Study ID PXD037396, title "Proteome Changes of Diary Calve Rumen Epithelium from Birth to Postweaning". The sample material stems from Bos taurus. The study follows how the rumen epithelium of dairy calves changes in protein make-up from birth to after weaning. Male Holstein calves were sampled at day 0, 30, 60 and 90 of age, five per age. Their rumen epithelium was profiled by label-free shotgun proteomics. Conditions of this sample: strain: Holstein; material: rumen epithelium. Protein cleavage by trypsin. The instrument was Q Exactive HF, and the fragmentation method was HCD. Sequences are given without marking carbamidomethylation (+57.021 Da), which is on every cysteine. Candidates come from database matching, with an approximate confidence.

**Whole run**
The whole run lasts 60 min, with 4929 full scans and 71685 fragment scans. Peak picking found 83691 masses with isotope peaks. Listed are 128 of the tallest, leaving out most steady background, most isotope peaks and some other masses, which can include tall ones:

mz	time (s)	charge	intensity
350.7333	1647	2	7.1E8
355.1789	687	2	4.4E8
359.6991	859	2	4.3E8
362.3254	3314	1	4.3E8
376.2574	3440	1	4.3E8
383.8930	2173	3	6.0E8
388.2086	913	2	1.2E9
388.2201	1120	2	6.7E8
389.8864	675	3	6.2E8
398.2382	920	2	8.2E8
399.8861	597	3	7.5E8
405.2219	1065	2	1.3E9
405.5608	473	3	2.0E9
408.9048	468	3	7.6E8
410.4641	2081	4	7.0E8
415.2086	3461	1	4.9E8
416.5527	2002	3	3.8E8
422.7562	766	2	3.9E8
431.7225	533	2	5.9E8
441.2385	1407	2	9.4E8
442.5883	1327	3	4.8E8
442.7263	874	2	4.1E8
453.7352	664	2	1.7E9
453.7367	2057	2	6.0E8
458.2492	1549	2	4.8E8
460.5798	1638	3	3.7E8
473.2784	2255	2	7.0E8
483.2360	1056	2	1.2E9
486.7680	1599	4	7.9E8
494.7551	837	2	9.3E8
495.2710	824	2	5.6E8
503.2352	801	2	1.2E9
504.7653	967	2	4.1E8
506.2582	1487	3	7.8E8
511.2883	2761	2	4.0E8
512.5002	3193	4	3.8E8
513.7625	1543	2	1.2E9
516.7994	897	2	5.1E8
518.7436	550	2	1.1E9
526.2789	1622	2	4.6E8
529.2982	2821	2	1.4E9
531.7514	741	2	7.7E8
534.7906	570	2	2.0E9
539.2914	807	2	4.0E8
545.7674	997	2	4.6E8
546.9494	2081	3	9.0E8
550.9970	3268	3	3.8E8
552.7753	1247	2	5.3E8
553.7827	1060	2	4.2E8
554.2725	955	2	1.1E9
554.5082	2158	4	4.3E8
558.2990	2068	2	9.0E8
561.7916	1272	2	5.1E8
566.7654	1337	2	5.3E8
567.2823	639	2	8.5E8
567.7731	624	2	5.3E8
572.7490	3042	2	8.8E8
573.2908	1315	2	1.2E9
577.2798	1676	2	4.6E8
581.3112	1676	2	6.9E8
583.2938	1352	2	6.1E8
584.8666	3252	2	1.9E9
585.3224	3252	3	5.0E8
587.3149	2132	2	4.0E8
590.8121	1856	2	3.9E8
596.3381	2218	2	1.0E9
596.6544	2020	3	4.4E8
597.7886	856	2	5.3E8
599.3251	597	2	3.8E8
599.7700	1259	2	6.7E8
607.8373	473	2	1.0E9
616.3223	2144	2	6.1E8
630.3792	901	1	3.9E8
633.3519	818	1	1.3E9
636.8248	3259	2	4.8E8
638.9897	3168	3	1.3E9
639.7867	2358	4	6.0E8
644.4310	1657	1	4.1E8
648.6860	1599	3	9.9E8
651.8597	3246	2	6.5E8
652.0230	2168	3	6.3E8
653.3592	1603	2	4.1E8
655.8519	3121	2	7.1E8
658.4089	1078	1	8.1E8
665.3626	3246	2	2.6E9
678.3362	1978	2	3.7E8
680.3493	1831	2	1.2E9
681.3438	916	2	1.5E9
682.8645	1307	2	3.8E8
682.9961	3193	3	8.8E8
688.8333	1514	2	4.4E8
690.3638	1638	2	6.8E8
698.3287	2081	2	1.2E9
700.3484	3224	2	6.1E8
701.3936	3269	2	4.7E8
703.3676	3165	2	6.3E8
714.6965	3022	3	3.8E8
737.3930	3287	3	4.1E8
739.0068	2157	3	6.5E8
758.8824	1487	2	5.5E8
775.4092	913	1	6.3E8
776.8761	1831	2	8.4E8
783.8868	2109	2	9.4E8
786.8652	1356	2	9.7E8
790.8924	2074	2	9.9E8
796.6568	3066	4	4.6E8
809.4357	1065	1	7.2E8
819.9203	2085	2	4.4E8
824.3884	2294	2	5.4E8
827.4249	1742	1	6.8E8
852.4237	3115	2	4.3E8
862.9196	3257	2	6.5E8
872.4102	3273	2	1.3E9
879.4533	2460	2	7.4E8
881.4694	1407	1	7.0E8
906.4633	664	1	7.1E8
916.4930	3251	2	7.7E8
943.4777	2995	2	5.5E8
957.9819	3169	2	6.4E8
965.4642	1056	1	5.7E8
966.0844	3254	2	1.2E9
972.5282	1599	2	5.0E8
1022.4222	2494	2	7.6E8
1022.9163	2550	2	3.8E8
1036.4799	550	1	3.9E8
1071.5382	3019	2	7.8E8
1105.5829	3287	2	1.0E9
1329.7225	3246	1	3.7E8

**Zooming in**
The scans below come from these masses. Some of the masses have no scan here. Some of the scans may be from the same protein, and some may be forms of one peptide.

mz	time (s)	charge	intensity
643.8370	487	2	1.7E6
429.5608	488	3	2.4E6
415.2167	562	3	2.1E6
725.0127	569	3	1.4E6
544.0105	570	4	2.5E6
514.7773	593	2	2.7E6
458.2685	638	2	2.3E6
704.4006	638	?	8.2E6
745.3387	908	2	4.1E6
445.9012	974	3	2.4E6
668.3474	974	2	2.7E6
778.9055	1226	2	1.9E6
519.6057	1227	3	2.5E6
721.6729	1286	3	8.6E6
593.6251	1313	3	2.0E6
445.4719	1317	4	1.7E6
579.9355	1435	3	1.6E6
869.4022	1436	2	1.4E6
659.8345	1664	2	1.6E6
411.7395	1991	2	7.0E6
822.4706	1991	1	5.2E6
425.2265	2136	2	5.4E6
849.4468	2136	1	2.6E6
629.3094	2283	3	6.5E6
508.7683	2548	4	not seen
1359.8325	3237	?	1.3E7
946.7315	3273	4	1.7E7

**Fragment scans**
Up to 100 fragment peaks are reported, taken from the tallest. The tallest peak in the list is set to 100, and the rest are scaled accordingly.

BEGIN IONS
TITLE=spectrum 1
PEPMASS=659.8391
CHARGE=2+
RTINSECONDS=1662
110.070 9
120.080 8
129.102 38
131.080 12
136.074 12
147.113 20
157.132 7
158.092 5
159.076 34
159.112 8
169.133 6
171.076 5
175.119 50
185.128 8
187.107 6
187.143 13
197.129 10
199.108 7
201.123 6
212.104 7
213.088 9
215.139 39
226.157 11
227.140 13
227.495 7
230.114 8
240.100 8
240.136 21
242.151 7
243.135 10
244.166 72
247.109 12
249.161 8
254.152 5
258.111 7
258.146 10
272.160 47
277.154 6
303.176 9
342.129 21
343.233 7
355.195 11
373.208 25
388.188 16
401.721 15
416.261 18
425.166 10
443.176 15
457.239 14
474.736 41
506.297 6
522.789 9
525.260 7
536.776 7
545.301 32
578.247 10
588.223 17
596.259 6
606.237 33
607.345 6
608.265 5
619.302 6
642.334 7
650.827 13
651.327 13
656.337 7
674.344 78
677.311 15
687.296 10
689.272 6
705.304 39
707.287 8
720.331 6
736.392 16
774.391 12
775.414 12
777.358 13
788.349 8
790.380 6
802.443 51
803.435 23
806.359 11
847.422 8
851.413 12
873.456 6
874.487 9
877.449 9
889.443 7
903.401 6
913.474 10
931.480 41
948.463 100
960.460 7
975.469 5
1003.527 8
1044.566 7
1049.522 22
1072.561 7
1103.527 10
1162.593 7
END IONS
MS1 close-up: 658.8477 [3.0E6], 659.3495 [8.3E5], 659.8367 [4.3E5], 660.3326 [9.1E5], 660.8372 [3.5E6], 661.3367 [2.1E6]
Top candidate: [Gln->pyro-Glu]-QYLEKEELQR
Confidence: 99%
From: Trichohyalin (TCHH, A0A3Q1LZM5)
Fragment assignments: 175.119 [y(1)]; 303.176 [y(2)]; 416.261 [y(3)]; 545.301 [y(4)]; 674.344 [y(5)]; 802.443 [y(6)]; 401.721 [y(6)(2+)]; 931.480 [y(7)]; 1044.566 [y(8)]; 522.789 [y(8)(2+)]; 388.188 [b(3)]; 903.401 [b(7)]; 158.092 [y(1)-17]; 656.337 [y(5)-18]; 913.474 [y(7)-18]; 457.239 [y(7)-18(2+)]; 247.109 [a(2)]; 650.827 [prec-18(2+)]; 651.327 [prec-17(2+)]; 136.074 [immonium Y]

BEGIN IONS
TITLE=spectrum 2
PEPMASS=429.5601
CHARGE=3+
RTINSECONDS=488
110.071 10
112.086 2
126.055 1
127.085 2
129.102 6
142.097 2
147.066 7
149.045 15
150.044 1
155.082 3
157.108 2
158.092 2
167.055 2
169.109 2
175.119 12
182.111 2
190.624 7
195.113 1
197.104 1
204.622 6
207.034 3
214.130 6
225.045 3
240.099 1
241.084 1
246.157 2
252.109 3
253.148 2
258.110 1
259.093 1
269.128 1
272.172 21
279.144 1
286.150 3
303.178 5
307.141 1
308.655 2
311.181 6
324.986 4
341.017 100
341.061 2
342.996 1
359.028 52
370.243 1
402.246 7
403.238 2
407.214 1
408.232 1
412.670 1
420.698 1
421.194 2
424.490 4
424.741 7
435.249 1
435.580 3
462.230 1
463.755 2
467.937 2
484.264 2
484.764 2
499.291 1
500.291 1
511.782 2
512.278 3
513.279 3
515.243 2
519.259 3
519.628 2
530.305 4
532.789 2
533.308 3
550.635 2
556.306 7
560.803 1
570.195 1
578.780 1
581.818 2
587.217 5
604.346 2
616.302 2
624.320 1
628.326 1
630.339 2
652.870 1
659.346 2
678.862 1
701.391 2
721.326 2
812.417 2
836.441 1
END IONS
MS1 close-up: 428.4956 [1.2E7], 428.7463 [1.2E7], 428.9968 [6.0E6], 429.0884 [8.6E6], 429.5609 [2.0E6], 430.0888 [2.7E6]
Top candidate: LKQEEEQVQR
Confidence: 90%
From: Trichohyalin (TCHH, A0A3Q1LZM5)
Fragment assignments: 175.119 [y(1)]; 303.178 [y(2)]; 402.246 [y(3)]; 530.305 [y(4)]; 659.346 [y(5)]; 370.243 [b(3)]; 499.291 [b(4)]; 628.326 [b(5)]; 157.108 [y(1)-18]; 158.092 [y(1)-17]; 286.150 [y(2)-17]; 513.279 [y(4)-17]; 578.780 [y(9)-17(2+)]; 112.086 [immonium R-17]

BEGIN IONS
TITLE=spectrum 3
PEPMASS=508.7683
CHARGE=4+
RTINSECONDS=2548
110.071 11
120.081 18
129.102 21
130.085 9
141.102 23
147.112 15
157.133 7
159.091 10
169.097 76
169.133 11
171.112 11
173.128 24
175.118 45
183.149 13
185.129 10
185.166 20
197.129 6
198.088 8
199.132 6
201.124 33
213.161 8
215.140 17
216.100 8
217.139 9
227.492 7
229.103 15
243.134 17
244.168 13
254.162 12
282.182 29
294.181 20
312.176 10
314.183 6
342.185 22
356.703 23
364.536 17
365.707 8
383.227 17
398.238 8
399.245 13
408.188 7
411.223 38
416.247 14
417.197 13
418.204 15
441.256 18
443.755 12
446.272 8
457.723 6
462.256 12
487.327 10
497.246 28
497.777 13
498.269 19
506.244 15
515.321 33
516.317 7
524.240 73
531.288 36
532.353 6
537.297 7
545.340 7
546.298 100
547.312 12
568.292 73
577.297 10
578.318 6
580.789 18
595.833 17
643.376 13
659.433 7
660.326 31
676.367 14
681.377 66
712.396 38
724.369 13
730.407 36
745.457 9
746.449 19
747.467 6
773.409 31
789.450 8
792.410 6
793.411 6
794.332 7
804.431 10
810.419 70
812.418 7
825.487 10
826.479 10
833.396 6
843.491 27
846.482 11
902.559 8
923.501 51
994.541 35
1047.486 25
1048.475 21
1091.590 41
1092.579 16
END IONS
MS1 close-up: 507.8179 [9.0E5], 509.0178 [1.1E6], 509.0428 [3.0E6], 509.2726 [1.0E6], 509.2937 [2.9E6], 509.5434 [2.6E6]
Top candidate: RPHDPETVDLVLELQDR
Confidence: 99%
From: Trichohyalin (TCHH, A0A3Q1LZM5)
Fragment assignments: 175.118 [y(1)]; 418.204 [y(3)]; 531.288 [y(4)]; 660.326 [y(5)]; 773.409 [y(6)]; 254.162 [b(2)]; 506.244 [b(4)]; 833.396 [b(7)]; 417.197 [b(7)(2+)]; 1047.486 [b(9)]; 524.240 [b(9)(2+)]; 580.789 [b(10)(2+)]; 812.418 [y(14)-18(2+)]; 408.188 [b(7)-18(2+)]; 457.723 [b(8)-18(2+)]; 110.071 [immonium H]

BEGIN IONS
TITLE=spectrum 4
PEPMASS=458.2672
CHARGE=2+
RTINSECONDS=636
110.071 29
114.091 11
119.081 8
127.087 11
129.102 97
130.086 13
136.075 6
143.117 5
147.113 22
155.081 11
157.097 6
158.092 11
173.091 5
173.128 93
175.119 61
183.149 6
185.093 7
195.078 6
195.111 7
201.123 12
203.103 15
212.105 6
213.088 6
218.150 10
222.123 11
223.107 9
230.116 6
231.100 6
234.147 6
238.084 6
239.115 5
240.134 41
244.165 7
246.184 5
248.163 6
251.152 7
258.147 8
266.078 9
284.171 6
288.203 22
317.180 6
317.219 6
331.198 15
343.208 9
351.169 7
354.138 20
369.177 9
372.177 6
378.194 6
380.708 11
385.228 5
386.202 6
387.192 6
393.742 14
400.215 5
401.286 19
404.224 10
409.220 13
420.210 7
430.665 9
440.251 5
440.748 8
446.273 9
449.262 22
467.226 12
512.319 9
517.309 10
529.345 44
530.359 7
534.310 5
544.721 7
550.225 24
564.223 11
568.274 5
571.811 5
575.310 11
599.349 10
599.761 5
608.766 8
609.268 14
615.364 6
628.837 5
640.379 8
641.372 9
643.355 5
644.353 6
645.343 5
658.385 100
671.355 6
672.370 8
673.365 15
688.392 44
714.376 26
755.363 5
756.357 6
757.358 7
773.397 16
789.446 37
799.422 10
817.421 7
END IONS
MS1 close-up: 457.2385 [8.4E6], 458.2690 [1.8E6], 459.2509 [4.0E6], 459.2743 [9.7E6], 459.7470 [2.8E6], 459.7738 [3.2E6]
Top candidate: EKEQLLR
Confidence: 95%
From: Trichohyalin (TCHH, A0A3Q1LZM5)
Fragment assignments: 175.119 [y(1)]; 288.203 [y(2)]; 401.286 [y(3)]; 529.345 [y(4)]; 658.385 [y(5)]; 393.742 [y(6)(2+)]; 258.147 [b(2)]; 387.192 [b(3)]; 158.092 [y(1)-17]; 512.319 [y(4)-17]; 640.379 [y(5)-18]; 641.372 [y(5)-17]; 385.228 [y(6)-17(2+)]; 240.134 [b(2)-18]; 369.177 [b(3)-18]; 449.262 [prec-18(2+)]; 386.202 [int(KEQ)]

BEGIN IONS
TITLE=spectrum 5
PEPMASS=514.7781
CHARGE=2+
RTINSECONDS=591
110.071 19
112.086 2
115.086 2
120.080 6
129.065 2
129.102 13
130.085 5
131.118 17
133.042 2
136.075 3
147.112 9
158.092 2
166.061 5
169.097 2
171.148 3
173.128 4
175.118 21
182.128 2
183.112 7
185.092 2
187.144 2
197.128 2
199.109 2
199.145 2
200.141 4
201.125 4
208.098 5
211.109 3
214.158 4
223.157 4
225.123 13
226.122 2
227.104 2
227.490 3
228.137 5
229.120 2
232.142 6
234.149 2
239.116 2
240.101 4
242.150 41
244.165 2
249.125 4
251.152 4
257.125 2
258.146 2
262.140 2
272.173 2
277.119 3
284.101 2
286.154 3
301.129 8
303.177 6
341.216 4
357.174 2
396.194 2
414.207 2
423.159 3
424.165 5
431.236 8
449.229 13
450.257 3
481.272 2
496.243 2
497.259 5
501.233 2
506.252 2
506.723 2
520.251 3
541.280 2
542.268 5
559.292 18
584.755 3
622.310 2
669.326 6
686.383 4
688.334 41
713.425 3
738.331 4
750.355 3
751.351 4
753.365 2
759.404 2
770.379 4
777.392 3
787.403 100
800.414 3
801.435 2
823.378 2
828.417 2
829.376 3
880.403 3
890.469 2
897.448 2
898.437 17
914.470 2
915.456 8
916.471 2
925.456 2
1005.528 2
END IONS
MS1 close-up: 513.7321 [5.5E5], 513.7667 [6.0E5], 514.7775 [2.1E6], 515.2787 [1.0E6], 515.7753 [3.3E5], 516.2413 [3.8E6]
Top candidate: LQVEQQQR
Confidence: 99%
From: Trichohyalin (TCHH, A0A3Q1LZM5)
Fragment assignments: 175.118 [y(1)]; 303.177 [y(2)]; 431.236 [y(3)]; 559.292 [y(4)]; 688.334 [y(5)]; 787.403 [y(6)]; 915.456 [y(7)]; 242.150 [b(2)]; 341.216 [b(3)]; 158.092 [y(1)-17]; 286.154 [y(2)-17]; 414.207 [y(3)-17]; 541.280 [y(4)-18]; 542.268 [y(4)-17]; 770.379 [y(6)-17]; 897.448 [y(7)-18]; 898.437 [y(7)-17]; 449.229 [y(7)-18(2+)]; 225.123 [b(2)-17]; 214.158 [a(2)]; 257.125 [int(QQ)]; 357.174 [int(QVE)]; 112.086 [immonium R-17]

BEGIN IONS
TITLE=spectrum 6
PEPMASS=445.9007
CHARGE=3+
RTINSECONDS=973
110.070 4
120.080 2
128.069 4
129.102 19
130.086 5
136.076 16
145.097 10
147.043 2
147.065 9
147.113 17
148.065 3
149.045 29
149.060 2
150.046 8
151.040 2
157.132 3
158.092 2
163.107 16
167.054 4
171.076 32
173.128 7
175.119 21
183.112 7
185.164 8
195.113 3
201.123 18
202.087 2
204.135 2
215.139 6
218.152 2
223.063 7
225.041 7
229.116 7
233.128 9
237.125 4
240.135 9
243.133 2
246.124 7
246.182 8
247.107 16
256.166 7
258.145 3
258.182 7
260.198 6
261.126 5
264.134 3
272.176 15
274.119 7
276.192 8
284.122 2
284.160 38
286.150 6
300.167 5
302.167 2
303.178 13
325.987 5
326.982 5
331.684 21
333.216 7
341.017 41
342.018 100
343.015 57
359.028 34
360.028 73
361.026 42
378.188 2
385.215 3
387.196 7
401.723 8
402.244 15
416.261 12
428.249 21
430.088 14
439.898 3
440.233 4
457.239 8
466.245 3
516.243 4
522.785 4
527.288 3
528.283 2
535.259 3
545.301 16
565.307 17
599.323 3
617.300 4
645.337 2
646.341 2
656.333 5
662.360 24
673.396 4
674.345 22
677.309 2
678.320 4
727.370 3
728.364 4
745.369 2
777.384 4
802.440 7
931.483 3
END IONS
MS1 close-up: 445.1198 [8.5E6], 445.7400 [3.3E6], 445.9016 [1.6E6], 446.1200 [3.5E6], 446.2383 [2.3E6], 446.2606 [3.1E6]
Relative to scan 1, the neutral mass is about 17.02 Da heavier. Recurring here: that scan's y(2), y(3), y(4), y(5), y(6), y(6)(2+), y(7) and y(8)(2+).
Top candidate: QYLEKEELQR
Confidence: 99%
From: Trichohyalin (TCHH, A0A3Q1LZM5)
Fragment assignments: 175.119 [y(1)]; 303.178 [y(2)]; 416.261 [y(3)]; 545.301 [y(4)]; 674.345 [y(5)]; 802.440 [y(6)]; 401.723 [y(6)(2+)]; 931.483 [y(7)]; 466.245 [y(7)(2+)]; 522.785 [y(8)(2+)]; 158.092 [y(1)-17]; 286.150 [y(2)-17]; 527.288 [y(4)-18]; 656.333 [y(5)-18]; 457.239 [y(7)-18(2+)]; 274.119 [b(2)-18]; 516.243 [b(4)-18]; 264.134 [a(2)]; 439.898 [prec-18(3+)]; 136.076 [immonium Y]; 440.233 [prec-18(3+) 13C]

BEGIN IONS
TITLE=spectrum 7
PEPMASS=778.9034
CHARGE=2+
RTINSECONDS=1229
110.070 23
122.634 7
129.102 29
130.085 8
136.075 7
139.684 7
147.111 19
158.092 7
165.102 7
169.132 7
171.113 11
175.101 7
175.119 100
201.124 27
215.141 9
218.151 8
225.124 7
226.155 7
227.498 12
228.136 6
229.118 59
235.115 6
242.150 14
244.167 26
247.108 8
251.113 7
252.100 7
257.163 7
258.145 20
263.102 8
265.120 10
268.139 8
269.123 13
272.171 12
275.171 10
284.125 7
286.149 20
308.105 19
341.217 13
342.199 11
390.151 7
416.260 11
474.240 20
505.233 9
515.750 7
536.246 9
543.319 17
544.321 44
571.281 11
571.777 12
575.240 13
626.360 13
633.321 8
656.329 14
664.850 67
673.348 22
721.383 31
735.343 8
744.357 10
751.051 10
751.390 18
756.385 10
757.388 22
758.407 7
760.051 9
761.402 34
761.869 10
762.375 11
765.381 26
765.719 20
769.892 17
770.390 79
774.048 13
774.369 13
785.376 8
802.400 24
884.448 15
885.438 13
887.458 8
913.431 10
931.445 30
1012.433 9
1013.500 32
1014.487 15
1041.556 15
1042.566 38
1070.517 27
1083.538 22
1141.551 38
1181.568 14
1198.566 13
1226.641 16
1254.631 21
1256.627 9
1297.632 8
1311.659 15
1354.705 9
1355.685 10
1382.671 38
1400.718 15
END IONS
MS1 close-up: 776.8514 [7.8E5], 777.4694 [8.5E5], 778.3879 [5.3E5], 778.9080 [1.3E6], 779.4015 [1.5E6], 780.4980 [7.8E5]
Top candidate: VELQREEEQLQR
Confidence: 99%
From: Trichohyalin (TCHH, A0A3Q1LZM5)
Fragment assignments: 175.119 [y(1)]; 416.260 [y(3)]; 544.321 [y(4)]; 802.400 [y(6)]; 931.445 [y(7)]; 664.850 [y(10)(2+)]; 229.118 [b(2)]; 342.199 [b(3)]; 626.360 [b(5)]; 884.448 [b(7)]; 1013.500 [b(8)]; 1141.551 [b(9)]; 571.281 [b(9)(2+)]; 1254.631 [b(10)]; 1382.671 [b(11)]; 158.092 [y(1)-17]; 286.149 [y(2)-17]; 656.329 [y(5)-17]; 785.376 [y(6)-17]; 913.431 [y(7)-18]; 1070.517 [y(8)-17]; 1198.566 [y(9)-17]; 1311.659 [y(10)-17]; 201.124 [a(2)]; 1226.641 [a(10)]; 1354.705 [a(11)]; 769.892 [prec-18(2+)]; 770.390 [prec-17(2+)]; 242.150 [int(LQ)]; 571.777 [b(9)(2+) 13C]

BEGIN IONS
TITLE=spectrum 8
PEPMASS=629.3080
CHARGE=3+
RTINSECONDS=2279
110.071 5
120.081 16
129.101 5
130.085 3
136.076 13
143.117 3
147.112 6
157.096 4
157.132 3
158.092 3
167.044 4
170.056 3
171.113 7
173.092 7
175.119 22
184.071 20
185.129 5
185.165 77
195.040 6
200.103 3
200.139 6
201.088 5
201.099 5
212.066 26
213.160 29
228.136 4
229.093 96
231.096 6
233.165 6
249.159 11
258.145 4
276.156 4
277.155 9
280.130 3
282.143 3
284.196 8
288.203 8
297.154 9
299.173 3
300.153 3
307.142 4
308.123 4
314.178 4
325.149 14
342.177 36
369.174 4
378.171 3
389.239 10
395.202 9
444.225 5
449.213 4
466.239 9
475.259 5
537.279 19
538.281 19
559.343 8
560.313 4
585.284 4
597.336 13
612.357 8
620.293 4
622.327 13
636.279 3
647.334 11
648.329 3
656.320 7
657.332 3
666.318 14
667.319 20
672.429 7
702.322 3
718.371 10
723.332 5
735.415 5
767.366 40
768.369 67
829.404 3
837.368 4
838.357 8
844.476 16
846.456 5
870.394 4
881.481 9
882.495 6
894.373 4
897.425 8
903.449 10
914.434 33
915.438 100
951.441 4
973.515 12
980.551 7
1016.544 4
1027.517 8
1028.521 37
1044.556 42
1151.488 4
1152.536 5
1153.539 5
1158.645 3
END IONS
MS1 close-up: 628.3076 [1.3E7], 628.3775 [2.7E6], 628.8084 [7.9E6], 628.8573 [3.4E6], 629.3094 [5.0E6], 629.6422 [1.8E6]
Top candidate: VAAACYYALGQASGLNEK
Confidence: 90%
From: Trichohyalin (TCHH, A0A3Q1LZM5)
Fragment assignments: 147.112 [y(1)]; 276.156 [y(2)]; 647.334 [y(6)]; 718.371 [y(7)]; 903.449 [y(9)]; 1016.544 [y(10)]; 171.113 [b(2)]; 636.279 [b(6)]; 870.394 [b(8)]; 129.101 [y(1)-18]; 130.085 [y(1)-17]; 258.145 [y(2)-18]; 829.404 [y(8)-17]; 143.117 [a(2)]; 136.076 [immonium Y]

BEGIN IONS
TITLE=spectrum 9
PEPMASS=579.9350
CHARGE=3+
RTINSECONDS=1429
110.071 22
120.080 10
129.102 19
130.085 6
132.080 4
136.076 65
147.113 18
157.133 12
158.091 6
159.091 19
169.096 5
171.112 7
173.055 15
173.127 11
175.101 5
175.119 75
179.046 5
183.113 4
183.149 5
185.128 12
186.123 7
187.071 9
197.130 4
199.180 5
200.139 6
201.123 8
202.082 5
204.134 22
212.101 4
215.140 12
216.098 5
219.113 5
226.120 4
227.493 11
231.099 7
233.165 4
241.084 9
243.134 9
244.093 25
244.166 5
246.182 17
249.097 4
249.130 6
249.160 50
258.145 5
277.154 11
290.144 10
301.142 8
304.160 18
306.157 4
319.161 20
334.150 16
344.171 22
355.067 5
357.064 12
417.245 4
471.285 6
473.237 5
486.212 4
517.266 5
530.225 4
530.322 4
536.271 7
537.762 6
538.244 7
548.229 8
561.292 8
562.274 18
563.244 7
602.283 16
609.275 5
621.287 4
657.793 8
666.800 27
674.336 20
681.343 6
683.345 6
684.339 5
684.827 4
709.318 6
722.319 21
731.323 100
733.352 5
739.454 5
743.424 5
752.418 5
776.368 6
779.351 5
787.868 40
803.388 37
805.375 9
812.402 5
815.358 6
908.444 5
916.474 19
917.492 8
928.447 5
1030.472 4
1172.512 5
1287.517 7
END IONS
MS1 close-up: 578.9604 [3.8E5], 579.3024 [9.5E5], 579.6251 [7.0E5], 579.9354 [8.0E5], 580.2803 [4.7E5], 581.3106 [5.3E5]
Top candidate: YLEEEELQREEDR
Confidence: 99%
From: Trichohyalin (TCHH, A0A3Q1LZM5)
Fragment assignments: 175.119 [y(1)]; 290.144 [y(2)]; 548.229 [y(4)]; 473.237 [y(7)(2+)]; 537.762 [y(8)(2+)]; 602.283 [y(9)(2+)]; 666.800 [y(10)(2+)]; 731.323 [y(11)(2+)]; 787.868 [y(12)(2+)]; 277.154 [b(2)]; 158.091 [y(1)-17]; 530.225 [y(4)-18]; 815.358 [y(6)-17]; 928.447 [y(7)-17]; 657.793 [y(10)-18(2+)]; 722.319 [y(11)-18(2+)]; 779.351 [y(12)-17(2+)]; 249.160 [a(2)]; 136.076 [immonium Y]

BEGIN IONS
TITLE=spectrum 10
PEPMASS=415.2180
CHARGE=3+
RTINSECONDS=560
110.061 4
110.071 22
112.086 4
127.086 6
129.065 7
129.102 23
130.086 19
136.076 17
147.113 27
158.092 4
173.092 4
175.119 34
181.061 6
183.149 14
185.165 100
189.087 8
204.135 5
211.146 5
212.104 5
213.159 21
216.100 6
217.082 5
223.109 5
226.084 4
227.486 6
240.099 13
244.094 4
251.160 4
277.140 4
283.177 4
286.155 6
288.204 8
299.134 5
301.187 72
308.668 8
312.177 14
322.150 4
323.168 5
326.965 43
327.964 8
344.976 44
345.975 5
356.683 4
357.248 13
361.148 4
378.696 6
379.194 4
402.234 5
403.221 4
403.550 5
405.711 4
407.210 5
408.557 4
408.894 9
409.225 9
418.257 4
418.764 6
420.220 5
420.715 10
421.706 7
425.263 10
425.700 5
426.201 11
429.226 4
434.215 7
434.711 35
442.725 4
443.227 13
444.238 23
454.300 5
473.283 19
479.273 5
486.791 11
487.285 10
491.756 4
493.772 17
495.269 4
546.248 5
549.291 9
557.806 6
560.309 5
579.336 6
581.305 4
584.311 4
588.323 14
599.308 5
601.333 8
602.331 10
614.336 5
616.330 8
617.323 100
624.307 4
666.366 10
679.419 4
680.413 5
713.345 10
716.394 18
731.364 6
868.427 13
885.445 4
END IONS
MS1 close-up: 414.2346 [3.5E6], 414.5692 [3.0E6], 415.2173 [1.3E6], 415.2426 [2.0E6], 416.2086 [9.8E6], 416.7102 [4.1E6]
Top candidate: EQVREEGQLR
Confidence: 90%
From: Trichohyalin (TCHH, A0A3Q1LZM5)
Fragment assignments: 175.119 [y(1)]; 288.204 [y(2)]; 473.283 [y(4)]; 602.331 [y(5)]; 731.364 [y(6)]; 444.238 [y(7)(2+)]; 493.772 [y(8)(2+)]; 557.806 [y(9)(2+)]; 158.092 [y(1)-17]; 584.311 [y(5)-18]; 713.345 [y(6)-18]; 549.291 [y(9)-17(2+)]; 240.099 [b(2)-18]; 495.269 [b(4)-18]; 624.307 [b(5)-18]; 112.086 [immonium R-17]
Probable second peptide in the scan: LVGGTTPGK/2 at m/z 415.24, with 147.113 [y(1)]; 204.135 [y(2)]; 213.159 [b(2)]; 301.187 [y(3)]; 402.234 [y(4)]; 617.323 [y(7)]; 716.394 [y(8)]

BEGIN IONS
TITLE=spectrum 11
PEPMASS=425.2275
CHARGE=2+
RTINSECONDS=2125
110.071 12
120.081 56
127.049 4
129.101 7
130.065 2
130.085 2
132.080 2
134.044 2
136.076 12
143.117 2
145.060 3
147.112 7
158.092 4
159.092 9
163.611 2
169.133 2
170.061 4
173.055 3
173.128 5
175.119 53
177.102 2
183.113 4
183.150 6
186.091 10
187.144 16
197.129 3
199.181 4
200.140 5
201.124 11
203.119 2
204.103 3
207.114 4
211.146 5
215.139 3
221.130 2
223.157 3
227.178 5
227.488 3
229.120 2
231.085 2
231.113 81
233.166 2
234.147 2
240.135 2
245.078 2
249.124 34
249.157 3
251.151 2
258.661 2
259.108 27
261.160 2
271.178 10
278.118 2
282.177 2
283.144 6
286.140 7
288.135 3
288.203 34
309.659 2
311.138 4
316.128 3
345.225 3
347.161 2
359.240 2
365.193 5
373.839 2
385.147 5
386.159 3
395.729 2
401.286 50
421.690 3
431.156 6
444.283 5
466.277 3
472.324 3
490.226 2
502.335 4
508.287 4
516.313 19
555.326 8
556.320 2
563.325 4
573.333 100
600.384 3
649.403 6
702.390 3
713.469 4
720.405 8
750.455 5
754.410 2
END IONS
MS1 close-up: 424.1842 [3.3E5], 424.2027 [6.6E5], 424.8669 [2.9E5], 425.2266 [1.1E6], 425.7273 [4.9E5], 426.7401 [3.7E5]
Top candidate: EFGDILR
Confidence: 99%
From: Trichohyalin (TCHH, A0A3Q1LZM5)
Fragment assignments: 175.119 [y(1)]; 288.203 [y(2)]; 401.286 [y(3)]; 516.313 [y(4)]; 258.661 [y(4)(2+)]; 573.333 [y(5)]; 720.405 [y(6)]; 158.092 [y(1)-17]; 271.178 [y(2)-17]; 555.326 [y(5)-18]; 702.390 [y(6)-18]; 259.108 [b(2)-18]; 316.128 [b(3)-18]; 431.156 [b(4)-18]; 249.124 [a(2)]; 145.060 [int(GD-28)]; 173.055 [int(GD)]; 201.124 [int(DI-28)]; 229.120 [int(DI)]; 286.140 [int(GDI)]; 120.081 [immonium F]

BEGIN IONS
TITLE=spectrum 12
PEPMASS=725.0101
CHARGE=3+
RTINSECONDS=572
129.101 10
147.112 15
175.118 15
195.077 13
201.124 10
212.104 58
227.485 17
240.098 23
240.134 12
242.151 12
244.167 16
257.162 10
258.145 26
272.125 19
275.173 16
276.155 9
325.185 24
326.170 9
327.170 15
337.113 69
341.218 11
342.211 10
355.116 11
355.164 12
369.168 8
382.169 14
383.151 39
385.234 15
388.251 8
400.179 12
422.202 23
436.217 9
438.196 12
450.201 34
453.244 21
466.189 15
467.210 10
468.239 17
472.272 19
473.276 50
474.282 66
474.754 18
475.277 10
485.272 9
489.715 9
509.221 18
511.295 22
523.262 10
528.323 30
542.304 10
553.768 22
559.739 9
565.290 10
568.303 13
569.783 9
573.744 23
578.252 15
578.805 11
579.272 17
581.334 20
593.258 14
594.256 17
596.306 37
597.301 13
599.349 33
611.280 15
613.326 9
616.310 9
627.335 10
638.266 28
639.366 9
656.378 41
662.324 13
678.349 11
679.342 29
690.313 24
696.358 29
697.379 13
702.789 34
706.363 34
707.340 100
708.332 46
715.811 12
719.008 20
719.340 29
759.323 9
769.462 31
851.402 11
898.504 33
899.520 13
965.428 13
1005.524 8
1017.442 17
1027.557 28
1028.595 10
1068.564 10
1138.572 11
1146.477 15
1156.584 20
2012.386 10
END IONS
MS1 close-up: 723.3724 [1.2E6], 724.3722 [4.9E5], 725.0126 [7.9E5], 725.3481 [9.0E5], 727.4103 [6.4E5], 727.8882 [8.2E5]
Top candidate: RKQEECGEEEELQQRPK
Confidence: 99%
From: Trichohyalin (TCHH, A0A3Q1LZM5)
Fragment assignments: 147.112 [y(1)]; 244.167 [y(2)]; 528.323 [y(4)]; 656.378 [y(5)]; 769.462 [y(6)]; 385.234 [y(6)(2+)]; 898.504 [y(7)]; 1027.557 [y(8)]; 1156.584 [y(9)]; 578.805 [y(9)(2+)]; 542.304 [b(4)]; 1017.442 [b(8)]; 509.221 [b(8)(2+)]; 1146.477 [b(9)]; 573.744 [b(9)(2+)]; 638.266 [b(10)(2+)]; 702.789 [b(11)(2+)]; 759.323 [b(12)(2+)]; 965.428 [b(15)(2+)]; 129.101 [y(1)-18]; 511.295 [y(4)-17]; 639.366 [y(5)-17]; 1138.572 [y(9)-18]; 569.783 [y(9)-18(2+)]; 327.170 [b(5)-18(2+)]; 719.008 [prec-18(3+)]; 719.340 [prec-17(3+)]

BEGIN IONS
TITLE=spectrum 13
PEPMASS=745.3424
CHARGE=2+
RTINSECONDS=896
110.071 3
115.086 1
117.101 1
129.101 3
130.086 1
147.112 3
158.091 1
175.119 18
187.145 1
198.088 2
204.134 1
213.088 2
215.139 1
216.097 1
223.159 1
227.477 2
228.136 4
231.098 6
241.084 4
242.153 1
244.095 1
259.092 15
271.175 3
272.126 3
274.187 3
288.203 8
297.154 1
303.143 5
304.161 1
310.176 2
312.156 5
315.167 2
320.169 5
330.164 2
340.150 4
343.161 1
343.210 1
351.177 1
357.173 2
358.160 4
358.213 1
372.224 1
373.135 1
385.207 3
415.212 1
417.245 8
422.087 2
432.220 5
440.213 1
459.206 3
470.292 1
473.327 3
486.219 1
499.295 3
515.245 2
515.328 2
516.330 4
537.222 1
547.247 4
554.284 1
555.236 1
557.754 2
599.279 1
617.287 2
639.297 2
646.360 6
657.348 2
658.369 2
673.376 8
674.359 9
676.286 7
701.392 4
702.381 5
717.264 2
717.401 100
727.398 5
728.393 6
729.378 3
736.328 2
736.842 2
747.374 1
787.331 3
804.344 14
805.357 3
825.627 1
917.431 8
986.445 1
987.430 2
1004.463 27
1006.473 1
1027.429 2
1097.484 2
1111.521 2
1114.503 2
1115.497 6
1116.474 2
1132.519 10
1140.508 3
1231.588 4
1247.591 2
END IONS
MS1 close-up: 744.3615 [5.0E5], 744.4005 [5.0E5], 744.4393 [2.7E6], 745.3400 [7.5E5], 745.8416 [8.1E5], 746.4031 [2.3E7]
Top candidate: EEVQSLQEDQER
Confidence: 99%
From: Trichohyalin (TCHH, A0A3Q1LZM5)
Fragment assignments: 175.119 [y(1)]; 304.161 [y(2)]; 432.220 [y(3)]; 547.247 [y(4)]; 676.286 [y(5)]; 804.344 [y(6)]; 917.431 [y(7)]; 1004.463 [y(8)]; 1132.519 [y(9)]; 1231.588 [y(10)]; 259.092 [b(2)]; 358.160 [b(3)]; 486.219 [b(4)]; 158.091 [y(1)-17]; 986.445 [y(8)-18]; 987.430 [y(8)-17]; 1114.503 [y(9)-18]; 1115.497 [y(9)-17]; 557.754 [y(9)-18(2+)]; 241.084 [b(2)-18]; 340.150 [b(3)-18]; 555.236 [b(5)-18]; 231.098 [a(2)]; 330.164 [a(3)]; 736.328 [prec-18(2+)]; 297.154 [int(VQS-18)]; 315.167 [int(VQS)]; 357.173 [int(EVQ)]; 373.135 [int(QED)]

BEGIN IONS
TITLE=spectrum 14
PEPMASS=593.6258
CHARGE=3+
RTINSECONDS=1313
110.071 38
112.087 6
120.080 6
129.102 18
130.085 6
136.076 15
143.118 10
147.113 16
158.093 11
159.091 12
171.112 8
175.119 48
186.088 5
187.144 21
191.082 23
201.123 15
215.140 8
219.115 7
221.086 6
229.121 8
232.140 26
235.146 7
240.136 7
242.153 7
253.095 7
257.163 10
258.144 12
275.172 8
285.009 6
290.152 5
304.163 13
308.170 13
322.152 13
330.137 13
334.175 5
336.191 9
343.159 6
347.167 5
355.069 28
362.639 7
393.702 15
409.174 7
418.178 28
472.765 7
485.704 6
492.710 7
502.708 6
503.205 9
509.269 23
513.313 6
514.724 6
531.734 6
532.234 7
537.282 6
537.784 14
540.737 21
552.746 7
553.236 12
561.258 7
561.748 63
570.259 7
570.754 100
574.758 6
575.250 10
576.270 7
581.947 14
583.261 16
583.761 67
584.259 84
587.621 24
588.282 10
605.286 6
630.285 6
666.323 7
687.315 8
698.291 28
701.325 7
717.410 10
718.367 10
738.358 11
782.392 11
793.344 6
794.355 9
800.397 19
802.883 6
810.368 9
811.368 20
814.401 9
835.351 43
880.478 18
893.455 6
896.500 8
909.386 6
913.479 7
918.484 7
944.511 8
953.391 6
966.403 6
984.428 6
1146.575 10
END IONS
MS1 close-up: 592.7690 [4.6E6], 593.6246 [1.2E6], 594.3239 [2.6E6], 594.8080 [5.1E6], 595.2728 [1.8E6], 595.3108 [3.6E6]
Top candidate: QYREEELLREEER
Confidence: 90%
From: Trichohyalin (TCHH, A0A3Q1LZM5)
Fragment assignments: 175.119 [y(1)]; 304.163 [y(2)]; 944.511 [y(7)]; 472.765 [y(7)(2+)]; 537.282 [y(8)(2+)]; 666.323 [y(10)(2+)]; 835.351 [b(6)]; 418.178 [b(6)(2+)]; 738.358 [b(11)(2+)]; 802.883 [b(12)(2+)]; 158.093 [y(1)-17]; 701.325 [y(5)-17]; 814.401 [y(6)-17]; 409.174 [b(6)-18(2+)]; 794.355 [b(12)-17(2+)]; 587.621 [prec-18(3+)]; 112.087 [immonium R-17]; 136.076 [immonium Y]

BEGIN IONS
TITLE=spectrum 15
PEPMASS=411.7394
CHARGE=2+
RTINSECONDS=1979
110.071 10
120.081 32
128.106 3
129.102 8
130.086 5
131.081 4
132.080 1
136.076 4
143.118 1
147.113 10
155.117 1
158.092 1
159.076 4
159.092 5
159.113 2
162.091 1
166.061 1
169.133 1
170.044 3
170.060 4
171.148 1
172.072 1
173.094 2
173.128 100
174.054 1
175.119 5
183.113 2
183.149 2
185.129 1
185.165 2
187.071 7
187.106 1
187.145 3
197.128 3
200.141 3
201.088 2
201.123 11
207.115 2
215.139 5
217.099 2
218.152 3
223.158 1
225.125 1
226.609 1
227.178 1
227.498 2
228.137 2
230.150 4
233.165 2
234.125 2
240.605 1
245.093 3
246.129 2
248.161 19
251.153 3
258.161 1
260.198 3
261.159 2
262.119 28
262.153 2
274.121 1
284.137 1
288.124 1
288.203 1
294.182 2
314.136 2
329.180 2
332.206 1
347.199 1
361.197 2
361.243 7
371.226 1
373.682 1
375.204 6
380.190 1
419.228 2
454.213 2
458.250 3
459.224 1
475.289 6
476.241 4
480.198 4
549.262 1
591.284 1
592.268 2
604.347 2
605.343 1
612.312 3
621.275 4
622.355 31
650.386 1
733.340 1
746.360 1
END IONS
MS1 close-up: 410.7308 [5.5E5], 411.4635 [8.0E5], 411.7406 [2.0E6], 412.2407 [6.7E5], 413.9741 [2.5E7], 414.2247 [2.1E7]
Top candidate: SIFNITK
Confidence: 95%
From: Trichohyalin (TCHH, A0A3Q1LZM5)
Fragment assignments: 147.113 [y(1)]; 248.161 [y(2)]; 361.243 [y(3)]; 475.289 [y(4)]; 622.355 [y(5)]; 201.123 [b(2)]; 129.102 [y(1)-18]; 130.086 [y(1)-17]; 230.150 [y(2)-18]; 604.347 [y(5)-18]; 183.113 [b(2)-18]; 173.128 [a(2)]; 187.145 [int(IT-28)]; 197.128 [int(IT-18)]; 200.141 [int(NI-28)]; 215.139 [int(IT)]; 228.137 [int(NI)]; 233.165 [int(IF-28)]; 234.125 [int(FN-28)]; 261.159 [int(IF)]; 262.119 [int(FN)]; 329.180 [int(NIT)]; 375.204 [int(IFN)]; 120.081 [immonium F]

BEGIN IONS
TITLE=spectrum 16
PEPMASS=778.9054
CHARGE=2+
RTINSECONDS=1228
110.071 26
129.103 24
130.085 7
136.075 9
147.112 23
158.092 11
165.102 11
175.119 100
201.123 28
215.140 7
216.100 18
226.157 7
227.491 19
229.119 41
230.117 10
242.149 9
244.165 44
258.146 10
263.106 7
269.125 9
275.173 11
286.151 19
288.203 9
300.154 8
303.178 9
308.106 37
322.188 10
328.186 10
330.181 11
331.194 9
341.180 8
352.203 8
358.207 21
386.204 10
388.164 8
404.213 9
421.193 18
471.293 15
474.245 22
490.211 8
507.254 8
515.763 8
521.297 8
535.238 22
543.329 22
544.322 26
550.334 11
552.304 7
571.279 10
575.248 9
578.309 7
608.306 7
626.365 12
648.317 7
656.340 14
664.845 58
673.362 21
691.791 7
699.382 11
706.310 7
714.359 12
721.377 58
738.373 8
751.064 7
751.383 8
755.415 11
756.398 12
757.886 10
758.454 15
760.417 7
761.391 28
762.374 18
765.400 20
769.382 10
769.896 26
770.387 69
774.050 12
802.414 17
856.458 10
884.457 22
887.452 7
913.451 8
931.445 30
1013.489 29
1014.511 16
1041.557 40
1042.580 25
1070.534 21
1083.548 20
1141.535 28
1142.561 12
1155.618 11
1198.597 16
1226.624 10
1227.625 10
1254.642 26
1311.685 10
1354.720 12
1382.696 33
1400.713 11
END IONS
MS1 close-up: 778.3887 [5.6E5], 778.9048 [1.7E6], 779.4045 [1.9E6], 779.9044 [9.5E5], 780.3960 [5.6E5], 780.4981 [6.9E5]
Same precursor as scan 7 and at about the same time. Recurring here: that scan's b(9)(2+), b(10), b(11), y(1), y(4), y(6), y(7) and y(10)(2+).
Top candidate: VELQREEEQLQR
Confidence: 99%
From: Trichohyalin (TCHH, A0A3Q1LZM5)
Fragment assignments: 175.119 [y(1)]; 303.178 [y(2)]; 544.322 [y(4)]; 673.362 [y(5)]; 802.414 [y(6)]; 931.445 [y(7)]; 608.306 [y(9)(2+)]; 664.845 [y(10)(2+)]; 229.119 [b(2)]; 626.365 [b(5)]; 755.415 [b(6)]; 884.457 [b(7)]; 1013.489 [b(8)]; 507.254 [b(8)(2+)]; 1141.535 [b(9)]; 571.279 [b(9)(2+)]; 1254.642 [b(10)]; 1382.696 [b(11)]; 158.092 [y(1)-17]; 286.151 [y(2)-17]; 656.340 [y(5)-17]; 913.451 [y(7)-18]; 1070.534 [y(8)-17]; 1198.597 [y(9)-17]; 1311.685 [y(10)-17]; 738.373 [b(6)-17]; 201.123 [a(2)]; 856.458 [a(7)]; 769.896 [prec-18(2+)]; 770.387 [prec-17(2+)]; 242.149 [int(LQ)]

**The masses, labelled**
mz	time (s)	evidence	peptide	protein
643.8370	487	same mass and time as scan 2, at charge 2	LKQEEEQVQR	TCHH
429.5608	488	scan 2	LKQEEEQVQR	TCHH
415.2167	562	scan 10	EQVREEGQLR	TCHH
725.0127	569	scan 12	RKQEECGEEEELQQRPK	TCHH
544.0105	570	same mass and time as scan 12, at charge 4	RKQEECGEEEELQQRPK	TCHH
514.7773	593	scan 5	LQVEQQQR	TCHH
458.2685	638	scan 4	EKEQLLR	TCHH
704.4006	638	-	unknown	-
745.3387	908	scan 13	EEVQSLQEDQER	TCHH
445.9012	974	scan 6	QYLEKEELQR	TCHH
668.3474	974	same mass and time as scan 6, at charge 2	QYLEKEELQR	TCHH
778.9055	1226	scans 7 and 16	VELQREEEQLQR	TCHH
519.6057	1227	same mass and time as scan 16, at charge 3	VELQREEEQLQR	TCHH
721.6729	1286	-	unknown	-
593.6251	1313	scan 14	QYREEELLREEER	TCHH
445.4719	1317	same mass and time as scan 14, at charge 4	QYREEELLREEER	TCHH
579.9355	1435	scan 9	YLEEEELQREEDR	TCHH
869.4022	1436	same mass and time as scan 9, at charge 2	YLEEEELQREEDR	TCHH
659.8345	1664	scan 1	[Gln->pyro-Glu]-QYLEKEELQR	TCHH
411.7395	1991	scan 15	SIFNITK	TCHH
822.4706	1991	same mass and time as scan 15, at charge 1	SIFNITK	TCHH
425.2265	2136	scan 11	EFGDILR	TCHH
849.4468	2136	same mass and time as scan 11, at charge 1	EFGDILR	TCHH
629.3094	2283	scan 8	VAAACYYALGQASGLNEK	TCHH
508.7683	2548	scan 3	RPHDPETVDLVLELQDR	TCHH
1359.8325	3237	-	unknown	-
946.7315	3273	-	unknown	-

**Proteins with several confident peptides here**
- Scans 1, 2, 3, 4, 5, 6, 7, 8, 9, 10, 11, 12, 13, 14, 15 and 16: 14 peptides of Trichohyalin (TCHH, A0A3Q1LZM5). These scans cover residues 7-13, 40-63, 81-98, 160-176, 201-208, 280-291, 327-336, 367-376, 423-432, 440-446, 524-536, 563-574 and 584-596 of its 1414 residues.